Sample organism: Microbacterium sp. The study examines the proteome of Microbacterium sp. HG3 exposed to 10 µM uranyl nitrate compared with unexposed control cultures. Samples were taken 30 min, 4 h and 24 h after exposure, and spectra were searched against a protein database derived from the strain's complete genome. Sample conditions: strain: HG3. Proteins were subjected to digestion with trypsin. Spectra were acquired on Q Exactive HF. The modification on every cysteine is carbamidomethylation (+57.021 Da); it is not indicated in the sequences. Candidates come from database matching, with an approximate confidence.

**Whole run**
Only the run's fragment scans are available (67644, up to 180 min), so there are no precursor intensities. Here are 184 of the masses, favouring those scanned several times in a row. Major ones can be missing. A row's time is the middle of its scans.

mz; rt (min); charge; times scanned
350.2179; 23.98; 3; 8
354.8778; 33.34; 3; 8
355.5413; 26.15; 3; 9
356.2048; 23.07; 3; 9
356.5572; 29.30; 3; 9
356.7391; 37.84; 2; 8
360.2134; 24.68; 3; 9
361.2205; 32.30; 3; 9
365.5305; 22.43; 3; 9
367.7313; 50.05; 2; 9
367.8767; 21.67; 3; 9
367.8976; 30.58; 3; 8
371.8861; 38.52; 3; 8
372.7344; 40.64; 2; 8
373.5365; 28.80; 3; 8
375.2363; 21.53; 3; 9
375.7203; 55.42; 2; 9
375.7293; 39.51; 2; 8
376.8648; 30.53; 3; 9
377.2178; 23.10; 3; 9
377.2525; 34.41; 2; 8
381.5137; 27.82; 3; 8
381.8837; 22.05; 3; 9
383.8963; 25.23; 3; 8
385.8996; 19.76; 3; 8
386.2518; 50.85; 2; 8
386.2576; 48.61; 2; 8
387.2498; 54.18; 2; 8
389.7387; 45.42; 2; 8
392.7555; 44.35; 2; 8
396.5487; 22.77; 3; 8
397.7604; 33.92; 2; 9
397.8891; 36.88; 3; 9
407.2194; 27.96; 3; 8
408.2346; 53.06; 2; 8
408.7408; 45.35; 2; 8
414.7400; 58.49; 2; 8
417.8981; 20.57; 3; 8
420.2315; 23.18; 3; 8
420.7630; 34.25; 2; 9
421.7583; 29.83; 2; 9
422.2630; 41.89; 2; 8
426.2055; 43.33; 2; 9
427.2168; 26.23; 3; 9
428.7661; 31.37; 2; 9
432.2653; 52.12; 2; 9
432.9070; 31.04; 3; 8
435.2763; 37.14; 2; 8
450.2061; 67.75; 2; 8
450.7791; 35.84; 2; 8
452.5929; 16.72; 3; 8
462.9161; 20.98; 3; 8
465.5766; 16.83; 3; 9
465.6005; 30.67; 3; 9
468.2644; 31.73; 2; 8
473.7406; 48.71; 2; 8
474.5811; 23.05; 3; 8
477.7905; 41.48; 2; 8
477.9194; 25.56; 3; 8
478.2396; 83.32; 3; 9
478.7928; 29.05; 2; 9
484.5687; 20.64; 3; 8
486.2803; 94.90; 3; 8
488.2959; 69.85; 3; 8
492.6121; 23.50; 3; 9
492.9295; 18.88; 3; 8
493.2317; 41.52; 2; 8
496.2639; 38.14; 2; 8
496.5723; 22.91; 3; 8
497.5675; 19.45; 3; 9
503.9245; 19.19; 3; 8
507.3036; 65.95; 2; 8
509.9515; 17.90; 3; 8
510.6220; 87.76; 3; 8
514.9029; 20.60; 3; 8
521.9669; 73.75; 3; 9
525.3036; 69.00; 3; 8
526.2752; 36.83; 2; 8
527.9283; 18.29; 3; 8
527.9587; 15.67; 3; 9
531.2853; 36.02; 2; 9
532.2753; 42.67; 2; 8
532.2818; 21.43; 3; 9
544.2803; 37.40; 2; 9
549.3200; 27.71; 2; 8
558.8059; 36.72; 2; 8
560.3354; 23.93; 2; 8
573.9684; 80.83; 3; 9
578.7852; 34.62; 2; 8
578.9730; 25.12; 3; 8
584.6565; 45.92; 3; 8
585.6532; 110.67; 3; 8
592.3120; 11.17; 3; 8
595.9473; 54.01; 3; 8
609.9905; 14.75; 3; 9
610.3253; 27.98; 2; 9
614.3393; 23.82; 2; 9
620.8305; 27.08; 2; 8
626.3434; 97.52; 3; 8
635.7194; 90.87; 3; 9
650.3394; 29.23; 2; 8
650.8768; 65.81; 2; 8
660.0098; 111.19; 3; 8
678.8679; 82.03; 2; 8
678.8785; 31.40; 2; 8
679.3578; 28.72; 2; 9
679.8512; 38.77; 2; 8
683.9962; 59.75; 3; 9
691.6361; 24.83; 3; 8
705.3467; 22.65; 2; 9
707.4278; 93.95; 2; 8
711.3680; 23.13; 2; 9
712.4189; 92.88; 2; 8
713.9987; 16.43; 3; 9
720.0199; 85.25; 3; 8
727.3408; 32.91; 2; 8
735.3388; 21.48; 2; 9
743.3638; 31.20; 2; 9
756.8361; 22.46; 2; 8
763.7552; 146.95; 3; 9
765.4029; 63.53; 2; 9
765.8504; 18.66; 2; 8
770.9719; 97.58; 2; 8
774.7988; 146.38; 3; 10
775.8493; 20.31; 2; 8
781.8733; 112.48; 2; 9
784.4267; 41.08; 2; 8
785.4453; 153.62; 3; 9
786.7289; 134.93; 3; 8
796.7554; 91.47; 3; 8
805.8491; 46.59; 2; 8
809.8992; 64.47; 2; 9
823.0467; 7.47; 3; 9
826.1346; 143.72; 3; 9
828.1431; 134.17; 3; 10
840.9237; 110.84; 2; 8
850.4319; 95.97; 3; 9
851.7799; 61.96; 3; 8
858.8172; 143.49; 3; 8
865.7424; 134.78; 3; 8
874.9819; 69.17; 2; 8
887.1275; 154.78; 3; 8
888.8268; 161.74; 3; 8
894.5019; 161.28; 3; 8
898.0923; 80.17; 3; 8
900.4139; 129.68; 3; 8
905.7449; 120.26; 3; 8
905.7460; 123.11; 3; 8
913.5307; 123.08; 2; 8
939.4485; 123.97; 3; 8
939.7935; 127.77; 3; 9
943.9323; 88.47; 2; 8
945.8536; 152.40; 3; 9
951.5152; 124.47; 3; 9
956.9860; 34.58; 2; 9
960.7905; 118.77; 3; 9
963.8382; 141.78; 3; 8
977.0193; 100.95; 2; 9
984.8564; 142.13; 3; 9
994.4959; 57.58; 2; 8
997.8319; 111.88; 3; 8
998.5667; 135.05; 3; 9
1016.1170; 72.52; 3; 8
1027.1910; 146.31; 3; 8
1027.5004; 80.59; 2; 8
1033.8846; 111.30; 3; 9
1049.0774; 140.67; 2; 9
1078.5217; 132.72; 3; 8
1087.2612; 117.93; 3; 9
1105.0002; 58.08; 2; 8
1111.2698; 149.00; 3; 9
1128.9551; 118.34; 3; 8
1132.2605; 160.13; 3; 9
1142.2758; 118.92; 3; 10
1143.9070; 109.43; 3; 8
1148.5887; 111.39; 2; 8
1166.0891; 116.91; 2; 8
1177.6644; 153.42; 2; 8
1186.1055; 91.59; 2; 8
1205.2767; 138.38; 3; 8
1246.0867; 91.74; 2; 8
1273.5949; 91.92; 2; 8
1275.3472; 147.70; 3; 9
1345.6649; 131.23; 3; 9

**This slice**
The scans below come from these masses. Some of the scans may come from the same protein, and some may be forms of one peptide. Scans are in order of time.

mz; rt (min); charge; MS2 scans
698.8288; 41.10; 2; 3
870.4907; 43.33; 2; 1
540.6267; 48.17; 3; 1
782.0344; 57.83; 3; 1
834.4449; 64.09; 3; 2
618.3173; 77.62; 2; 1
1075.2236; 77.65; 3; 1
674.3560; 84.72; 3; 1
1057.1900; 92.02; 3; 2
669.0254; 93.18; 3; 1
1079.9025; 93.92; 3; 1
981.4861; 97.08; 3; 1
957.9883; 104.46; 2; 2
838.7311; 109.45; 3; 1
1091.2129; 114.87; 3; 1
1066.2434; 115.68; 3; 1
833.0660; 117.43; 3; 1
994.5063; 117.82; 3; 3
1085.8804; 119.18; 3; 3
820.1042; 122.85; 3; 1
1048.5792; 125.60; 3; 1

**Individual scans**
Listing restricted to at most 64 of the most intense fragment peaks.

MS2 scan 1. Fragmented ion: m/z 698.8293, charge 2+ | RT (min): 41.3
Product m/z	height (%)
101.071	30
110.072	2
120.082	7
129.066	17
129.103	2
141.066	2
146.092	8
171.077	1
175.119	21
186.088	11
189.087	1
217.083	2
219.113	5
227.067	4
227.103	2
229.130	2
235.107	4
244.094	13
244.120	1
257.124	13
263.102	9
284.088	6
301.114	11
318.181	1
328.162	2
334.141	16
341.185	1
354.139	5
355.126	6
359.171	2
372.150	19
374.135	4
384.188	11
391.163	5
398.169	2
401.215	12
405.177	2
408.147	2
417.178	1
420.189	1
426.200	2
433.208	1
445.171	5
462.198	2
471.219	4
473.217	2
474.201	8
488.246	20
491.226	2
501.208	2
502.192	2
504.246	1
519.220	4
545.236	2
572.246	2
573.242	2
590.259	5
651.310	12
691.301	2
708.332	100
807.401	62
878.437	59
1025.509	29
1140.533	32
Peptide: AGQDFAVGYSPER (near certain, 99%)
Fragment ions:
y6 708.332
y7 807.401
y8 878.437
y10 1140.533
a2 101.071
y9 1025.509
y1 175.119
y4 488.246
b4 372.150
b2 129.066
DFA internal 334.141
QD internal 244.094
b3 257.124
y3 401.215
y5 651.310
y3-NH3 384.188
GQD internal 301.114
GQ internal 186.088
DF internal 263.102
Imm-F 120.082
b4-NH3 355.126
b6 590.259
FA internal 219.113
b4-H2O 354.139
QDF internal 391.163
b5 519.220
y4-NH3 471.219
DF-CO internal 235.107
a5 491.226
QDFA internal 462.198
GYSP internal 405.177
a3 229.130
b6-H2O 572.246
y6-NH3 691.301
b5-H2O 501.208
PE internal 227.103
b5-NH3 502.192
DFAV internal 433.208
FAV internal 318.181

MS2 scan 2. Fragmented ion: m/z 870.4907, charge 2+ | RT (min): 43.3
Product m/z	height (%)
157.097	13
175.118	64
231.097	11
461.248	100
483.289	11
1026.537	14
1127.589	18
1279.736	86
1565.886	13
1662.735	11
Peptide: VGVQVLTPTRLDSAQR (very likely, 90%)
Fragment ions:
y4 461.248
b12 1279.736
y1 175.118
y10-NH3 1127.589
y9-NH3 1026.537
b15 1565.886
b2 157.097
b5 483.289

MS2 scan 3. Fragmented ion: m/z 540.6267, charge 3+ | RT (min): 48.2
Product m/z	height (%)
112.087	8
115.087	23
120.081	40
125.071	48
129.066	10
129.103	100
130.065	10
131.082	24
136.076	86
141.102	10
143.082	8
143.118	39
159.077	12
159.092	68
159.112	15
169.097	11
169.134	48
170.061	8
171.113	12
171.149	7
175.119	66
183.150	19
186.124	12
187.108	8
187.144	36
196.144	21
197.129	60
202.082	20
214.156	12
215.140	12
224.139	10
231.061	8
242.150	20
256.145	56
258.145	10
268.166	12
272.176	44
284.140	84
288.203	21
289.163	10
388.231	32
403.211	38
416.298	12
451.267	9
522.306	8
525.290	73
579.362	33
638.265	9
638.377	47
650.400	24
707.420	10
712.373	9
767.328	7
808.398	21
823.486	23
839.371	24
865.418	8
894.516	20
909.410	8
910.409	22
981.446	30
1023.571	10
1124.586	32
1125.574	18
Peptide: VPWIDDAGKLHVNR (near certain, 99%)
Fragment ions:
y4 525.290
Imm-W 159.092
y1 175.119
b2 197.129
a2 169.134
y5 638.377
y3 388.231
y10 1124.586
y7 823.486
y8 894.516
y2 289.163
y12^2 712.373
Imm-R-NH3 112.087

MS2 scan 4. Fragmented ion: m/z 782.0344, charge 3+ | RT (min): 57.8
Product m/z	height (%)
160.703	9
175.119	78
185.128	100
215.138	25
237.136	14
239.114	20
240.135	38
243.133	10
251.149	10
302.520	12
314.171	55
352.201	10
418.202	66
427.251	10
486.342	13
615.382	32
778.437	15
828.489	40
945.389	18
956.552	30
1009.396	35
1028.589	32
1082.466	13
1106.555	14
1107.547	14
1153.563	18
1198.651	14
Peptide: ALEITHLGSLYHDDVM[Oxidation]DGADR (very likely, 90%)
Fragment ions:
b2 185.128
y1 175.119
y4 418.202
b3 314.171
y9 1009.396
IT internal 215.138
TH internal 239.114
y9-CH4SO 945.389
b7 778.437
b11 1198.651
LE internal 243.133
HL internal 251.149
b4 427.251
Looks chimeric with: GTVVLDHSGSAQYAQNVEIVVR, charge 3, m/z 781.41; its peaks: y4 486.342, y5 615.382, y7 828.489, y8 956.552

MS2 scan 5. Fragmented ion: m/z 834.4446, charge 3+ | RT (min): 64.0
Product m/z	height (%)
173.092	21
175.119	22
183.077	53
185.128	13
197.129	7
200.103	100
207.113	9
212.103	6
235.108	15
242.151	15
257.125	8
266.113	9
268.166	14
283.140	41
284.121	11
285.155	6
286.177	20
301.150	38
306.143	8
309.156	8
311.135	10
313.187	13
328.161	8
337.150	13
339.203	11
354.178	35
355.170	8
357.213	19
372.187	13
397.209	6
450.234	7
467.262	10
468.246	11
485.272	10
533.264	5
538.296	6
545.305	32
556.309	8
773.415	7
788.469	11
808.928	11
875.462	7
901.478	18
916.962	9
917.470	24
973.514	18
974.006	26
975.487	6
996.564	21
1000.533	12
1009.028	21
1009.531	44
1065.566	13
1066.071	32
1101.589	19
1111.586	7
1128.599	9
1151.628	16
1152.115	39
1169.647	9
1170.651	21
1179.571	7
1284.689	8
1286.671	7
Peptide: AQTALAITDTTFRDAHQSLLATR (near certain, 99%)
Fragment ions:
b2 200.103
b2-NH3 183.077
y18^2 iso1 1009.531
b3-H2O 283.140
b3 301.150
b4-H2O 354.178
y19^2 iso1 1066.071
y1 175.119
y18^2 1009.028
y9 996.564
TA internal 173.092
TAL internal 286.177
TALA internal 357.213
y17^2 973.514
TAL-H2O internal 268.166
y19^2 1065.566
AL internal 185.128
b4 372.187
b5-NH3 468.246
b3-NH3 284.121
y14^2 808.928
y7 788.469
b5 485.272
b5-H2O 467.262
y16^2 916.962
b6 556.309
y10 1111.586
b6-H2O 538.296

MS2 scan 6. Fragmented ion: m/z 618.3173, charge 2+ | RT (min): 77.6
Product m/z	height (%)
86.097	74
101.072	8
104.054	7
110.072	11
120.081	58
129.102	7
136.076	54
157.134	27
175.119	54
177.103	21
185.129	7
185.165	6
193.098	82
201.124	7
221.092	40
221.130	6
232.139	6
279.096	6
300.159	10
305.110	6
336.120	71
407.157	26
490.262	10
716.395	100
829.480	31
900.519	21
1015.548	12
Peptide: GYDAIVAELER (near certain, 99%)
Fragment ions:
y6 716.395
a2 193.098
Imm-L/I 86.097
b3 336.120
y1 175.119
Imm-Y 136.076
b2 221.092
y7 829.480
AI-CO internal 157.134
b4 407.157
y8 900.519
y9 1015.548
y5-H2O^2 300.159
AI internal 185.129
YD internal 279.096

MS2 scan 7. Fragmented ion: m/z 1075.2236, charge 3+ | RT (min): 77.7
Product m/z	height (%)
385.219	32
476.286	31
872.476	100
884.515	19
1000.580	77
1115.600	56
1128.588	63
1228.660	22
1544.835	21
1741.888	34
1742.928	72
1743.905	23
Peptide: RLDLTIATEDHNTPTWEIDKPIADLTSR picked at isotope +2 (very likely, 85%); or something unlisted (long shot, 15%)
Fragment ions:
y8 872.476
y9 1000.580
b10 1128.588
y10 1115.600
y15 1741.888
b3 385.219
y4 476.286
b8 884.515

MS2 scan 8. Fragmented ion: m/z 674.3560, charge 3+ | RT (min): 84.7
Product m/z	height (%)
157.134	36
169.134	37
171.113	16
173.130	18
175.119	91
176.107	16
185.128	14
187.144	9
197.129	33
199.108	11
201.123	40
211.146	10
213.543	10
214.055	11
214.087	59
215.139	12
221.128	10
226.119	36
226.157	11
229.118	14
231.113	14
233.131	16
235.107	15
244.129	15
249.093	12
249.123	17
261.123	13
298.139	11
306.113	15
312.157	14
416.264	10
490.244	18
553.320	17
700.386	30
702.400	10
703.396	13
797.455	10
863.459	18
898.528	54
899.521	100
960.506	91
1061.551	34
Peptide: LGTM[Oxidation]IDLSITPYFHQLR (near certain, 99%)
Fragment ions:
y1 175.119
b9 960.506
b10 1061.551
y5 700.386
y6 863.459
y4 553.320
b2 171.113
GTM[Oxidation] internal 306.113
y3 416.264

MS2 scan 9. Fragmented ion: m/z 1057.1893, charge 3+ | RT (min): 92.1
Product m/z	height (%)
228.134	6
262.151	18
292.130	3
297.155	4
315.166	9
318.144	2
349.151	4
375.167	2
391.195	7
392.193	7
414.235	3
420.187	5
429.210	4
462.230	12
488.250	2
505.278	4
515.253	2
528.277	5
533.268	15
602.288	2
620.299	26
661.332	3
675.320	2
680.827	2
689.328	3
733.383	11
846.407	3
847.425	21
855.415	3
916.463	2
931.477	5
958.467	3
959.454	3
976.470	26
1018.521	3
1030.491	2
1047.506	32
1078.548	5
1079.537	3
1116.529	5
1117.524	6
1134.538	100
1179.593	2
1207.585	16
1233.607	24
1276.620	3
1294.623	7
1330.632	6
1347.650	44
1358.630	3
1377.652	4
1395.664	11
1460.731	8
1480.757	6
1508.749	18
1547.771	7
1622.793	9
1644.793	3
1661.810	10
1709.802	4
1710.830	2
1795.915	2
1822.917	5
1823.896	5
Peptide: AGYGALQNRFESTINSLNVSAENLSAAESR (near certain, 99%)
Fragment ions:
y11 1134.538
y13 1347.650
y10 1047.506
y6 620.299
y9 976.470
y12 1233.607
y8 847.425
y2 262.151
b14 1508.749
b11 1207.585
b6 533.268
y4 462.230
b13 1395.664
y7 733.383
y16 1661.810
INS internal 315.166
b15 1622.793
y14 1460.731
y15 1547.771
a5 392.193
b12 1294.623
y3 391.195
y13-NH3 1330.632
y11-H2O iso1 1117.524
a14 1480.757
IN internal 228.134
b10 1078.548
b17 1822.917
b9 931.477
b5 420.187
y11-H2O 1116.529
NSLN internal 429.210
INS-H2O internal 297.155
a6 505.278
b4 349.151
b13-H2O 1377.652
b13-H2O^2 689.328
y9-H2O 958.467
b16-H2O^2 846.407
y16-NH3 1644.793
SLNV internal 414.235
b7 661.332
b3 292.130
b16^2 855.415
b19^2 1018.521
a11 1179.593
y6-H2O 602.288

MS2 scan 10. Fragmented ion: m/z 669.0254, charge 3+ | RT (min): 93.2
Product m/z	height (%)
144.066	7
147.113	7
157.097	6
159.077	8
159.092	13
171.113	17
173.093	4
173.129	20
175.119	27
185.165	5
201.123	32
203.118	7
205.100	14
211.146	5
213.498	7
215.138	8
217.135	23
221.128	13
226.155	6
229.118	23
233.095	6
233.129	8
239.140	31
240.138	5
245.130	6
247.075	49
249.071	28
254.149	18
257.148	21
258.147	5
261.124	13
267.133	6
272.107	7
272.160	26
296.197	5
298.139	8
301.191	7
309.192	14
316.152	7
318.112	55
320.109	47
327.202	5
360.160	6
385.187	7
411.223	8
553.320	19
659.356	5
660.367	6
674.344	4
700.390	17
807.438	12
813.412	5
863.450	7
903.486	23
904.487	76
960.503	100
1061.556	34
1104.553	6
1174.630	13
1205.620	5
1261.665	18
Against scan 8, this peptide measures about 15.99 Da lighter. The peaks in common include scan 8's b2, y1, y4, y5 and y6.
Peptide: LGTMIDLSITPYFHQLR (near certain, 99%)
Fragment ions:
y7 960.503
y8 1061.556
y1 175.119
b3 272.160
y4 553.320
y10 1261.665
b3-H2O 254.149
b2 171.113
y5 700.390
y9 1174.630
DLS-H2O internal 298.139
DLS internal 316.152
y6 863.450
b4-H2O 385.187
MID internal 360.160
b8-H2O 813.412

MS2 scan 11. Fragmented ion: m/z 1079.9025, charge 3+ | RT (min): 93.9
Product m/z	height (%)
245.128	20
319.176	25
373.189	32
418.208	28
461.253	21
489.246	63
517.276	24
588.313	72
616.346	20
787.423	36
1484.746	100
Peptide: AAGFAAVVSGAGPSVLVLADGPGSRQDAVELAER (toss-up, 60%); or something unlisted (toss-up, 40%)
Fragment ions:
y14 1484.746
b7 588.313
b6 489.246
y7 787.423
b5 418.208
a6 461.253

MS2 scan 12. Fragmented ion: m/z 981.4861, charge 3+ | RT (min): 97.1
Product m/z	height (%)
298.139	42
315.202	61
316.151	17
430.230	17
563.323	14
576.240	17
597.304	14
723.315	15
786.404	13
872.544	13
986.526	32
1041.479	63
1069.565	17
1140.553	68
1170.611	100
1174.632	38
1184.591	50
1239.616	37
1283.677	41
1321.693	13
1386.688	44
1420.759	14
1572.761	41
Peptide: unidentified

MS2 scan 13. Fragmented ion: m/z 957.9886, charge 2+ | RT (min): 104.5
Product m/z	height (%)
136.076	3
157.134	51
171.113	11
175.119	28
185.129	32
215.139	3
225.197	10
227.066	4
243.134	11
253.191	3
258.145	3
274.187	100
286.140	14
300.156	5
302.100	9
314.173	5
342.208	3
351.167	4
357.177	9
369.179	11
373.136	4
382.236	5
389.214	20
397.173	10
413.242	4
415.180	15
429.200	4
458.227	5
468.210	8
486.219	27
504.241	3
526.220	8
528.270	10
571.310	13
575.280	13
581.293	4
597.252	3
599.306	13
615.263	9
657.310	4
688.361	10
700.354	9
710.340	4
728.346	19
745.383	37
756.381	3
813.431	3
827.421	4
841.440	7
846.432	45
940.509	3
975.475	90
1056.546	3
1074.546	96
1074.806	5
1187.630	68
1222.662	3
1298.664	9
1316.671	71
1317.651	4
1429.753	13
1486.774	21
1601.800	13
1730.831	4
Peptide: AIEDGLELVETGLADDVR (near certain, 99%)
Fragment ions:
y2 274.187
y10 1074.546
y9 975.475
y12 1316.671
y11 1187.630
a2 157.134
y8 846.432
y7 745.383
b2 185.129
y1 175.119
b5 486.219
y14 1486.774
y3 389.214
b7 728.346
IEDG internal 415.180
DGL internal 286.140
b6 599.306
a6 571.310
y13 1429.753
y15 1601.800
y5 575.280
IE internal 243.134
GL internal 171.113
y6 688.361
a7 700.354
y12-H2O 1298.664
GLAD internal 357.177
EDG internal 302.100
b5-H2O 468.210
b8 841.440
b3 314.173
a5 458.227
GLE internal 300.156
b7-H2O 710.340
y16 1730.831
GLEL internal 413.242
b6-H2O 581.293
b4 429.200
y4 504.241
b9 940.509
a8 813.431
IE-CO internal 215.139

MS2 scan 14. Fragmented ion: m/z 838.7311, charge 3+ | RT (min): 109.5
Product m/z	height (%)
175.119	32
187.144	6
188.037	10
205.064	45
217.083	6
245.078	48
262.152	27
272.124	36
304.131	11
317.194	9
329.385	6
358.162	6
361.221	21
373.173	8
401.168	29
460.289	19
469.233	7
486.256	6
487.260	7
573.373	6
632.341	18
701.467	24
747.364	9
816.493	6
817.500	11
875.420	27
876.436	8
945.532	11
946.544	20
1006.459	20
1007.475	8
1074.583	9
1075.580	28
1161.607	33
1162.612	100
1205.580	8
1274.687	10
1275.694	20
Peptide: GM[Oxidation]VAFEGIDKLMAQMGADVTDAAR picked at isotope +1 (likely, 80%); or GM[Oxidation]VAFEGIDKLMAQ[Deamidated]MGADVTDAAR (long shot, 10%)
Fragment ions (best match):
b2 205.064
y1 175.119
y9 875.420
y10 1006.459
y6 632.341
b3 304.131
y7 747.364
y3 317.194

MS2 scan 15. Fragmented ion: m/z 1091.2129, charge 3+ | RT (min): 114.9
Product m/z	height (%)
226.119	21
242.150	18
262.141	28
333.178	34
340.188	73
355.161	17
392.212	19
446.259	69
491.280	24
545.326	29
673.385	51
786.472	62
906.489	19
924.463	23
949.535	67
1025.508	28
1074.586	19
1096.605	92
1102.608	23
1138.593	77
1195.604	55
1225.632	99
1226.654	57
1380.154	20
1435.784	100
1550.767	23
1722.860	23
Peptide: LVLGQM[Oxidation]HETLGPQEGDDPIEFYIQVLADK (near certain, 99%)
Fragment ions:
y12 1435.784
y10 1225.632
y9 1096.605
b10 1138.593
PIE internal 340.188
y4 446.259
y8 949.535
y7 786.472
b11 1195.604
y6 673.385
y3 333.178
y5 545.326
y2 262.141
b9 1025.508
y15 1722.860
b8 924.463
PQ internal 226.119
IQ internal 242.150
PQE internal 355.161

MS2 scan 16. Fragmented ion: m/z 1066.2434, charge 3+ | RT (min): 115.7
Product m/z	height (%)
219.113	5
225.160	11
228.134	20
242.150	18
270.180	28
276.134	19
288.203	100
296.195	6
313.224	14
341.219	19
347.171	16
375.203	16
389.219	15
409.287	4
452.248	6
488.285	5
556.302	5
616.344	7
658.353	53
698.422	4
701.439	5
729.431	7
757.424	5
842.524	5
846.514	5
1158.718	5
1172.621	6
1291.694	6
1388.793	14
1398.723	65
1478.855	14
Peptide: IGVAFQLLDDVIDLSAKPEETGKVPGTDLR (very likely, 90%)
Fragment ions:
y2 288.203
y13 1398.723
y6 658.353
b3 270.180
GVA internal 228.134
b4 341.219
FQ internal 276.134
QL internal 242.150
AFQ internal 347.171
GVAF internal 375.203
FQL internal 389.219
a4 313.224
b7 729.431
b6 616.344
y11 1172.621
AF internal 219.113
a7 701.439
y7 757.424
b8 842.524
b5 488.285

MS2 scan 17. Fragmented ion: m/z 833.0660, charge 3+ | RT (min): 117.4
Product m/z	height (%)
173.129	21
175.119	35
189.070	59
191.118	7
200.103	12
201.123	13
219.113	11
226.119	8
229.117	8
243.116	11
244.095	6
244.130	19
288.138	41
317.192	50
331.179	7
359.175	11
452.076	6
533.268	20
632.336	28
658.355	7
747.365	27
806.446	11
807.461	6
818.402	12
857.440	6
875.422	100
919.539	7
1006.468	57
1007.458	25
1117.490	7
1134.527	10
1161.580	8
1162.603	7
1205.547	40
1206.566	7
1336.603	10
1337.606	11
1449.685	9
Peptide: GMVAFEGIDKLMAQMGADVTDAAR (near certain, 99%)
Fragment ions:
y9 875.422
b2 189.070
y10 1006.468
y3 317.192
b3 288.138
y1 175.119
y6 632.336
y7 747.365
VT-CO internal 173.129
y5 533.268
DK internal 244.130
VT internal 201.123
y8 818.402
AQ internal 200.103
AF internal 219.113
b4 359.175
y13 iso1 1337.606
y13 1336.603
y11 1134.527
y14 1449.685
ID internal 229.117
y11-NH3 1117.490
AF-CO internal 191.118
a4 331.179
GAD internal 244.095

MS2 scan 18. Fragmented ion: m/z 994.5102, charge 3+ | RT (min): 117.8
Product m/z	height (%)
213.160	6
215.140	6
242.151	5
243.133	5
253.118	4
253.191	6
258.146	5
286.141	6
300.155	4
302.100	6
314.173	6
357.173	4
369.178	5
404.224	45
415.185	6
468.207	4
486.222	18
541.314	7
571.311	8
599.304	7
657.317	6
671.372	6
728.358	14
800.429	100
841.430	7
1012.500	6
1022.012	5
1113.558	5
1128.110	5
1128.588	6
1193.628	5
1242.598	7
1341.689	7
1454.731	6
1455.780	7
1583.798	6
Compared with scan 13, the neutral mass is about 1066.55 Da heavier. Shared peaks include that scan's b3, b5, b6, b7 and b8. Moved by the same mass: scan 13's y3 to 1455.780 (y14 here).
Peptide: AIEDGLELVETGLADDVRVADPLADAASR (very likely, 90%)
Fragment ions:
y8 800.429
y4 404.224
b5 486.222
b7 728.358
a6 571.311
y14 1455.780
b8 841.430
b6 599.304
IEDG internal 415.185
y20-H2O^2 1012.500
LV internal 213.160
DGL internal 286.141
b3 314.173
IE-CO internal 215.140
EDG internal 302.100
GLA internal 242.151
IE internal 243.133
b5-H2O 468.207
GLE internal 300.155

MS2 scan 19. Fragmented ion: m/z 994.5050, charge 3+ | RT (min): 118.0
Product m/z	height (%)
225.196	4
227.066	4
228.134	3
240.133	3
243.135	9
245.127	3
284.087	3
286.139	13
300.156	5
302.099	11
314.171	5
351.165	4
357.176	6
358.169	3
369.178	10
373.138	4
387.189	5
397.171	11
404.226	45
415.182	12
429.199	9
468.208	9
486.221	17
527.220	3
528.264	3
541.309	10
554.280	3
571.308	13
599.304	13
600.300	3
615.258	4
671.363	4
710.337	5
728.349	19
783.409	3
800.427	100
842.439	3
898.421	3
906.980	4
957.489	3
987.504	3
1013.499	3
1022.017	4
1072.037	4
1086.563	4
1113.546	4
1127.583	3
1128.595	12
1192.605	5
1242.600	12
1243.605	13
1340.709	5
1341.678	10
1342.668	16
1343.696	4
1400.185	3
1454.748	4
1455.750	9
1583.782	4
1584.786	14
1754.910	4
Same precursor as scan 18 and at about the same time. Shared peaks include that scan's b3, b5, b6, b7, y4, y8 and y14.
Peptide: AIEDGLELVETGLADDVRVADPLADAASR (very likely, 90%)
Fragment ions:
y8 800.427
y4 404.226
b7 728.349
b5 486.221
DGL internal 286.139
b6 599.304
a6 571.308
IEDG internal 415.182
EDG internal 302.099
y14 1455.750
b4 429.199
IE internal 243.135
b5-H2O 468.208
GLAD internal 357.176
b3 314.171
b7-H2O 710.337
GLE internal 300.156
b13 1340.709
VETG internal 387.189
y17 1754.910
y8-NH3 783.409
y22^2 1127.583
y2-NH3 245.127
y9-NH3 898.421
EDG-H2O internal 284.087

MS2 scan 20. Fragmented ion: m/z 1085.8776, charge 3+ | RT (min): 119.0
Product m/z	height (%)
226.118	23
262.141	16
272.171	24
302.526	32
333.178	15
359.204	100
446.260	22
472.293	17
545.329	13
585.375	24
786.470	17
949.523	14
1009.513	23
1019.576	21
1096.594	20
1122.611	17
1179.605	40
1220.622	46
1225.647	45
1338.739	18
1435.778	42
Relative to scan 15, the neutral mass is about 16.01 Da lighter. Recurring here: scan 15's y3, y4, y5, y7, y8, y9, y10 and y12. Moved by the same mass: scan 15's b9 to 1009.513, b10 to 1122.611, b11 to 1179.605.
Peptide: LVLGQMHETLGPQEGDDPIEFYIQVLADK (very likely, 90%)
Fragment ions:
y10 1225.647
y12 1435.778
b11 1179.605
PQ internal 226.118
b9 1009.513
y4 446.260
y9 1096.594
y11 1338.739
b10 1122.611
y7 786.470
y2 262.141
y3 333.178
y8 949.523
y5 545.329

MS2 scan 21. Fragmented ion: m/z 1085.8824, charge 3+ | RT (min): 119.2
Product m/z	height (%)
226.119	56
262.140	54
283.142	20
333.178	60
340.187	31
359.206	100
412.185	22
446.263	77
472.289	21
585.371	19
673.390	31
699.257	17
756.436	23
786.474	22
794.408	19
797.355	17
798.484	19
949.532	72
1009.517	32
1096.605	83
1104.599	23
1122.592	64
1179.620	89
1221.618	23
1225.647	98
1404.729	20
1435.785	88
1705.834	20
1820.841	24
Same precursor as scan 20 and at about the same time. The peaks in common include scan 20's y2, y3, y4, y7, y8, y9, y10 and y12.
Peptide: LVLGQMHETLGPQEGDDPIEFYIQVLADK (near certain, 99%)
Fragment ions:
y10 1225.647
b11 1179.620
y12 1435.785
y9 1096.605
y4 446.263
y8 949.532
b10 1122.592
y3 333.178
PQ internal 226.119
y2 262.140
b9 1009.517
PIE internal 340.187
y6 673.390
b17 1820.841
b10-H2O 1104.599
GPQE internal 412.185
y7 786.474
b13 1404.729
GPQ internal 283.142
b16 1705.834

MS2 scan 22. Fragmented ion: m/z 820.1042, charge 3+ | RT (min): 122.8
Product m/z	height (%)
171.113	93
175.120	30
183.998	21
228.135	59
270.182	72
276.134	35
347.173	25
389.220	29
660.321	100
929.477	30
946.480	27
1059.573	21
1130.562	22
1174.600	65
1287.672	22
Peptide: IGVAFQLLDDVIDLSAKPEETGK (very likely, 90%)
Fragment ions:
y6 660.321
b2 171.113
b3 270.182
y11 1174.600
GVA internal 228.135
FQ internal 276.134
FQL internal 389.220
y9 946.480
AFQ internal 347.173
y12 1287.672
y10 1059.573

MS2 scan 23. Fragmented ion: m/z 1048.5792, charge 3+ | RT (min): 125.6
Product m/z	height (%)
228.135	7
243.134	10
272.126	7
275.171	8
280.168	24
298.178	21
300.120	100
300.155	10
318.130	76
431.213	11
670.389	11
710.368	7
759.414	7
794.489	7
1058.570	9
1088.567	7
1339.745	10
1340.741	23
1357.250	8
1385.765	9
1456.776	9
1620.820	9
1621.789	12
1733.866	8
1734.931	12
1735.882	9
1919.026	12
Peptide: no confident match
Seems to contain ions of: STELPTVLGGLGVAILSTSSGLLTDRQAEQK, charge 3, m/z 1047.91; its peaks: y2 275.171, b3 318.130, b4 431.213, y6 759.414, y9 1088.567, y15 1620.820

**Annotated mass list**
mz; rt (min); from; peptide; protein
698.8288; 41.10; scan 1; AGQDFAVGYSPER; -
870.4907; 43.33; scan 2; VGVQVLTPTRLDSAQR; dnaJ
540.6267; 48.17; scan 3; VPWIDDAGKLHVNR; -
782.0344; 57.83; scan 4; ALEITHLGSLYHDDVM[Oxidation]DGADR; Polyprenyl synthetase family protein (A0AAD3X3J1)
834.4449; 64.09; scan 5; AQTALAITDTTFRDAHQSLLATR; -
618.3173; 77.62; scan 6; GYDAIVAELER; -
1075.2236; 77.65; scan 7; RLDLTIATEDHNTPTWEIDKPIADLTSR picked at isotope +2; -
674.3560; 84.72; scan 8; LGTM[Oxidation]IDLSITPYFHQLR; -
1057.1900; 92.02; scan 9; AGYGALQNRFESTINSLNVSAENLSAAESR; -
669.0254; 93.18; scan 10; LGTMIDLSITPYFHQLR; -
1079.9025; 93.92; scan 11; AAGFAAVVSGAGPSVLVLADGPGSRQDAVELAER (uncertain); -
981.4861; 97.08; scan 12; unknown; -
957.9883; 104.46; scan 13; AIEDGLELVETGLADDVR; Polyprenyl synthetase family protein (A0AAD3X3J1)
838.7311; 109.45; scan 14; GM[Oxidation]VAFEGIDKLMAQMGADVTDAAR picked at isotope +1 (uncertain); -
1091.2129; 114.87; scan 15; LVLGQM[Oxidation]HETLGPQEGDDPIEFYIQVLADK; Polyprenyl synthetase family protein (A0AAD3X3J1)
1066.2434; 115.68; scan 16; IGVAFQLLDDVIDLSAKPEETGKVPGTDLR; Polyprenyl synthetase family protein (A0AAD3X3J1)
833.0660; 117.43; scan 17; GMVAFEGIDKLMAQMGADVTDAAR; -
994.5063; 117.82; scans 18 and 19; AIEDGLELVETGLADDVRVADPLADAASR; Polyprenyl synthetase family protein (A0AAD3X3J1)
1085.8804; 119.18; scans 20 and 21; LVLGQMHETLGPQEGDDPIEFYIQVLADK; Polyprenyl synthetase family protein (A0AAD3X3J1)
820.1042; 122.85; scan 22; IGVAFQLLDDVIDLSAKPEETGK; Polyprenyl synthetase family protein (A0AAD3X3J1)
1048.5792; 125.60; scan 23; unknown; -

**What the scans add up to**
- Scans 4, 13, 15, 16, 18, 19, 20, 21 and 22: 6 peptides of Polyprenyl synthetase family protein (F6W70_02825, A0AAD3X3J1, Microbacterium maritypicum). These scans cover residues 34-62, 97-117, 166-194 and 227-256 of its 353 residues.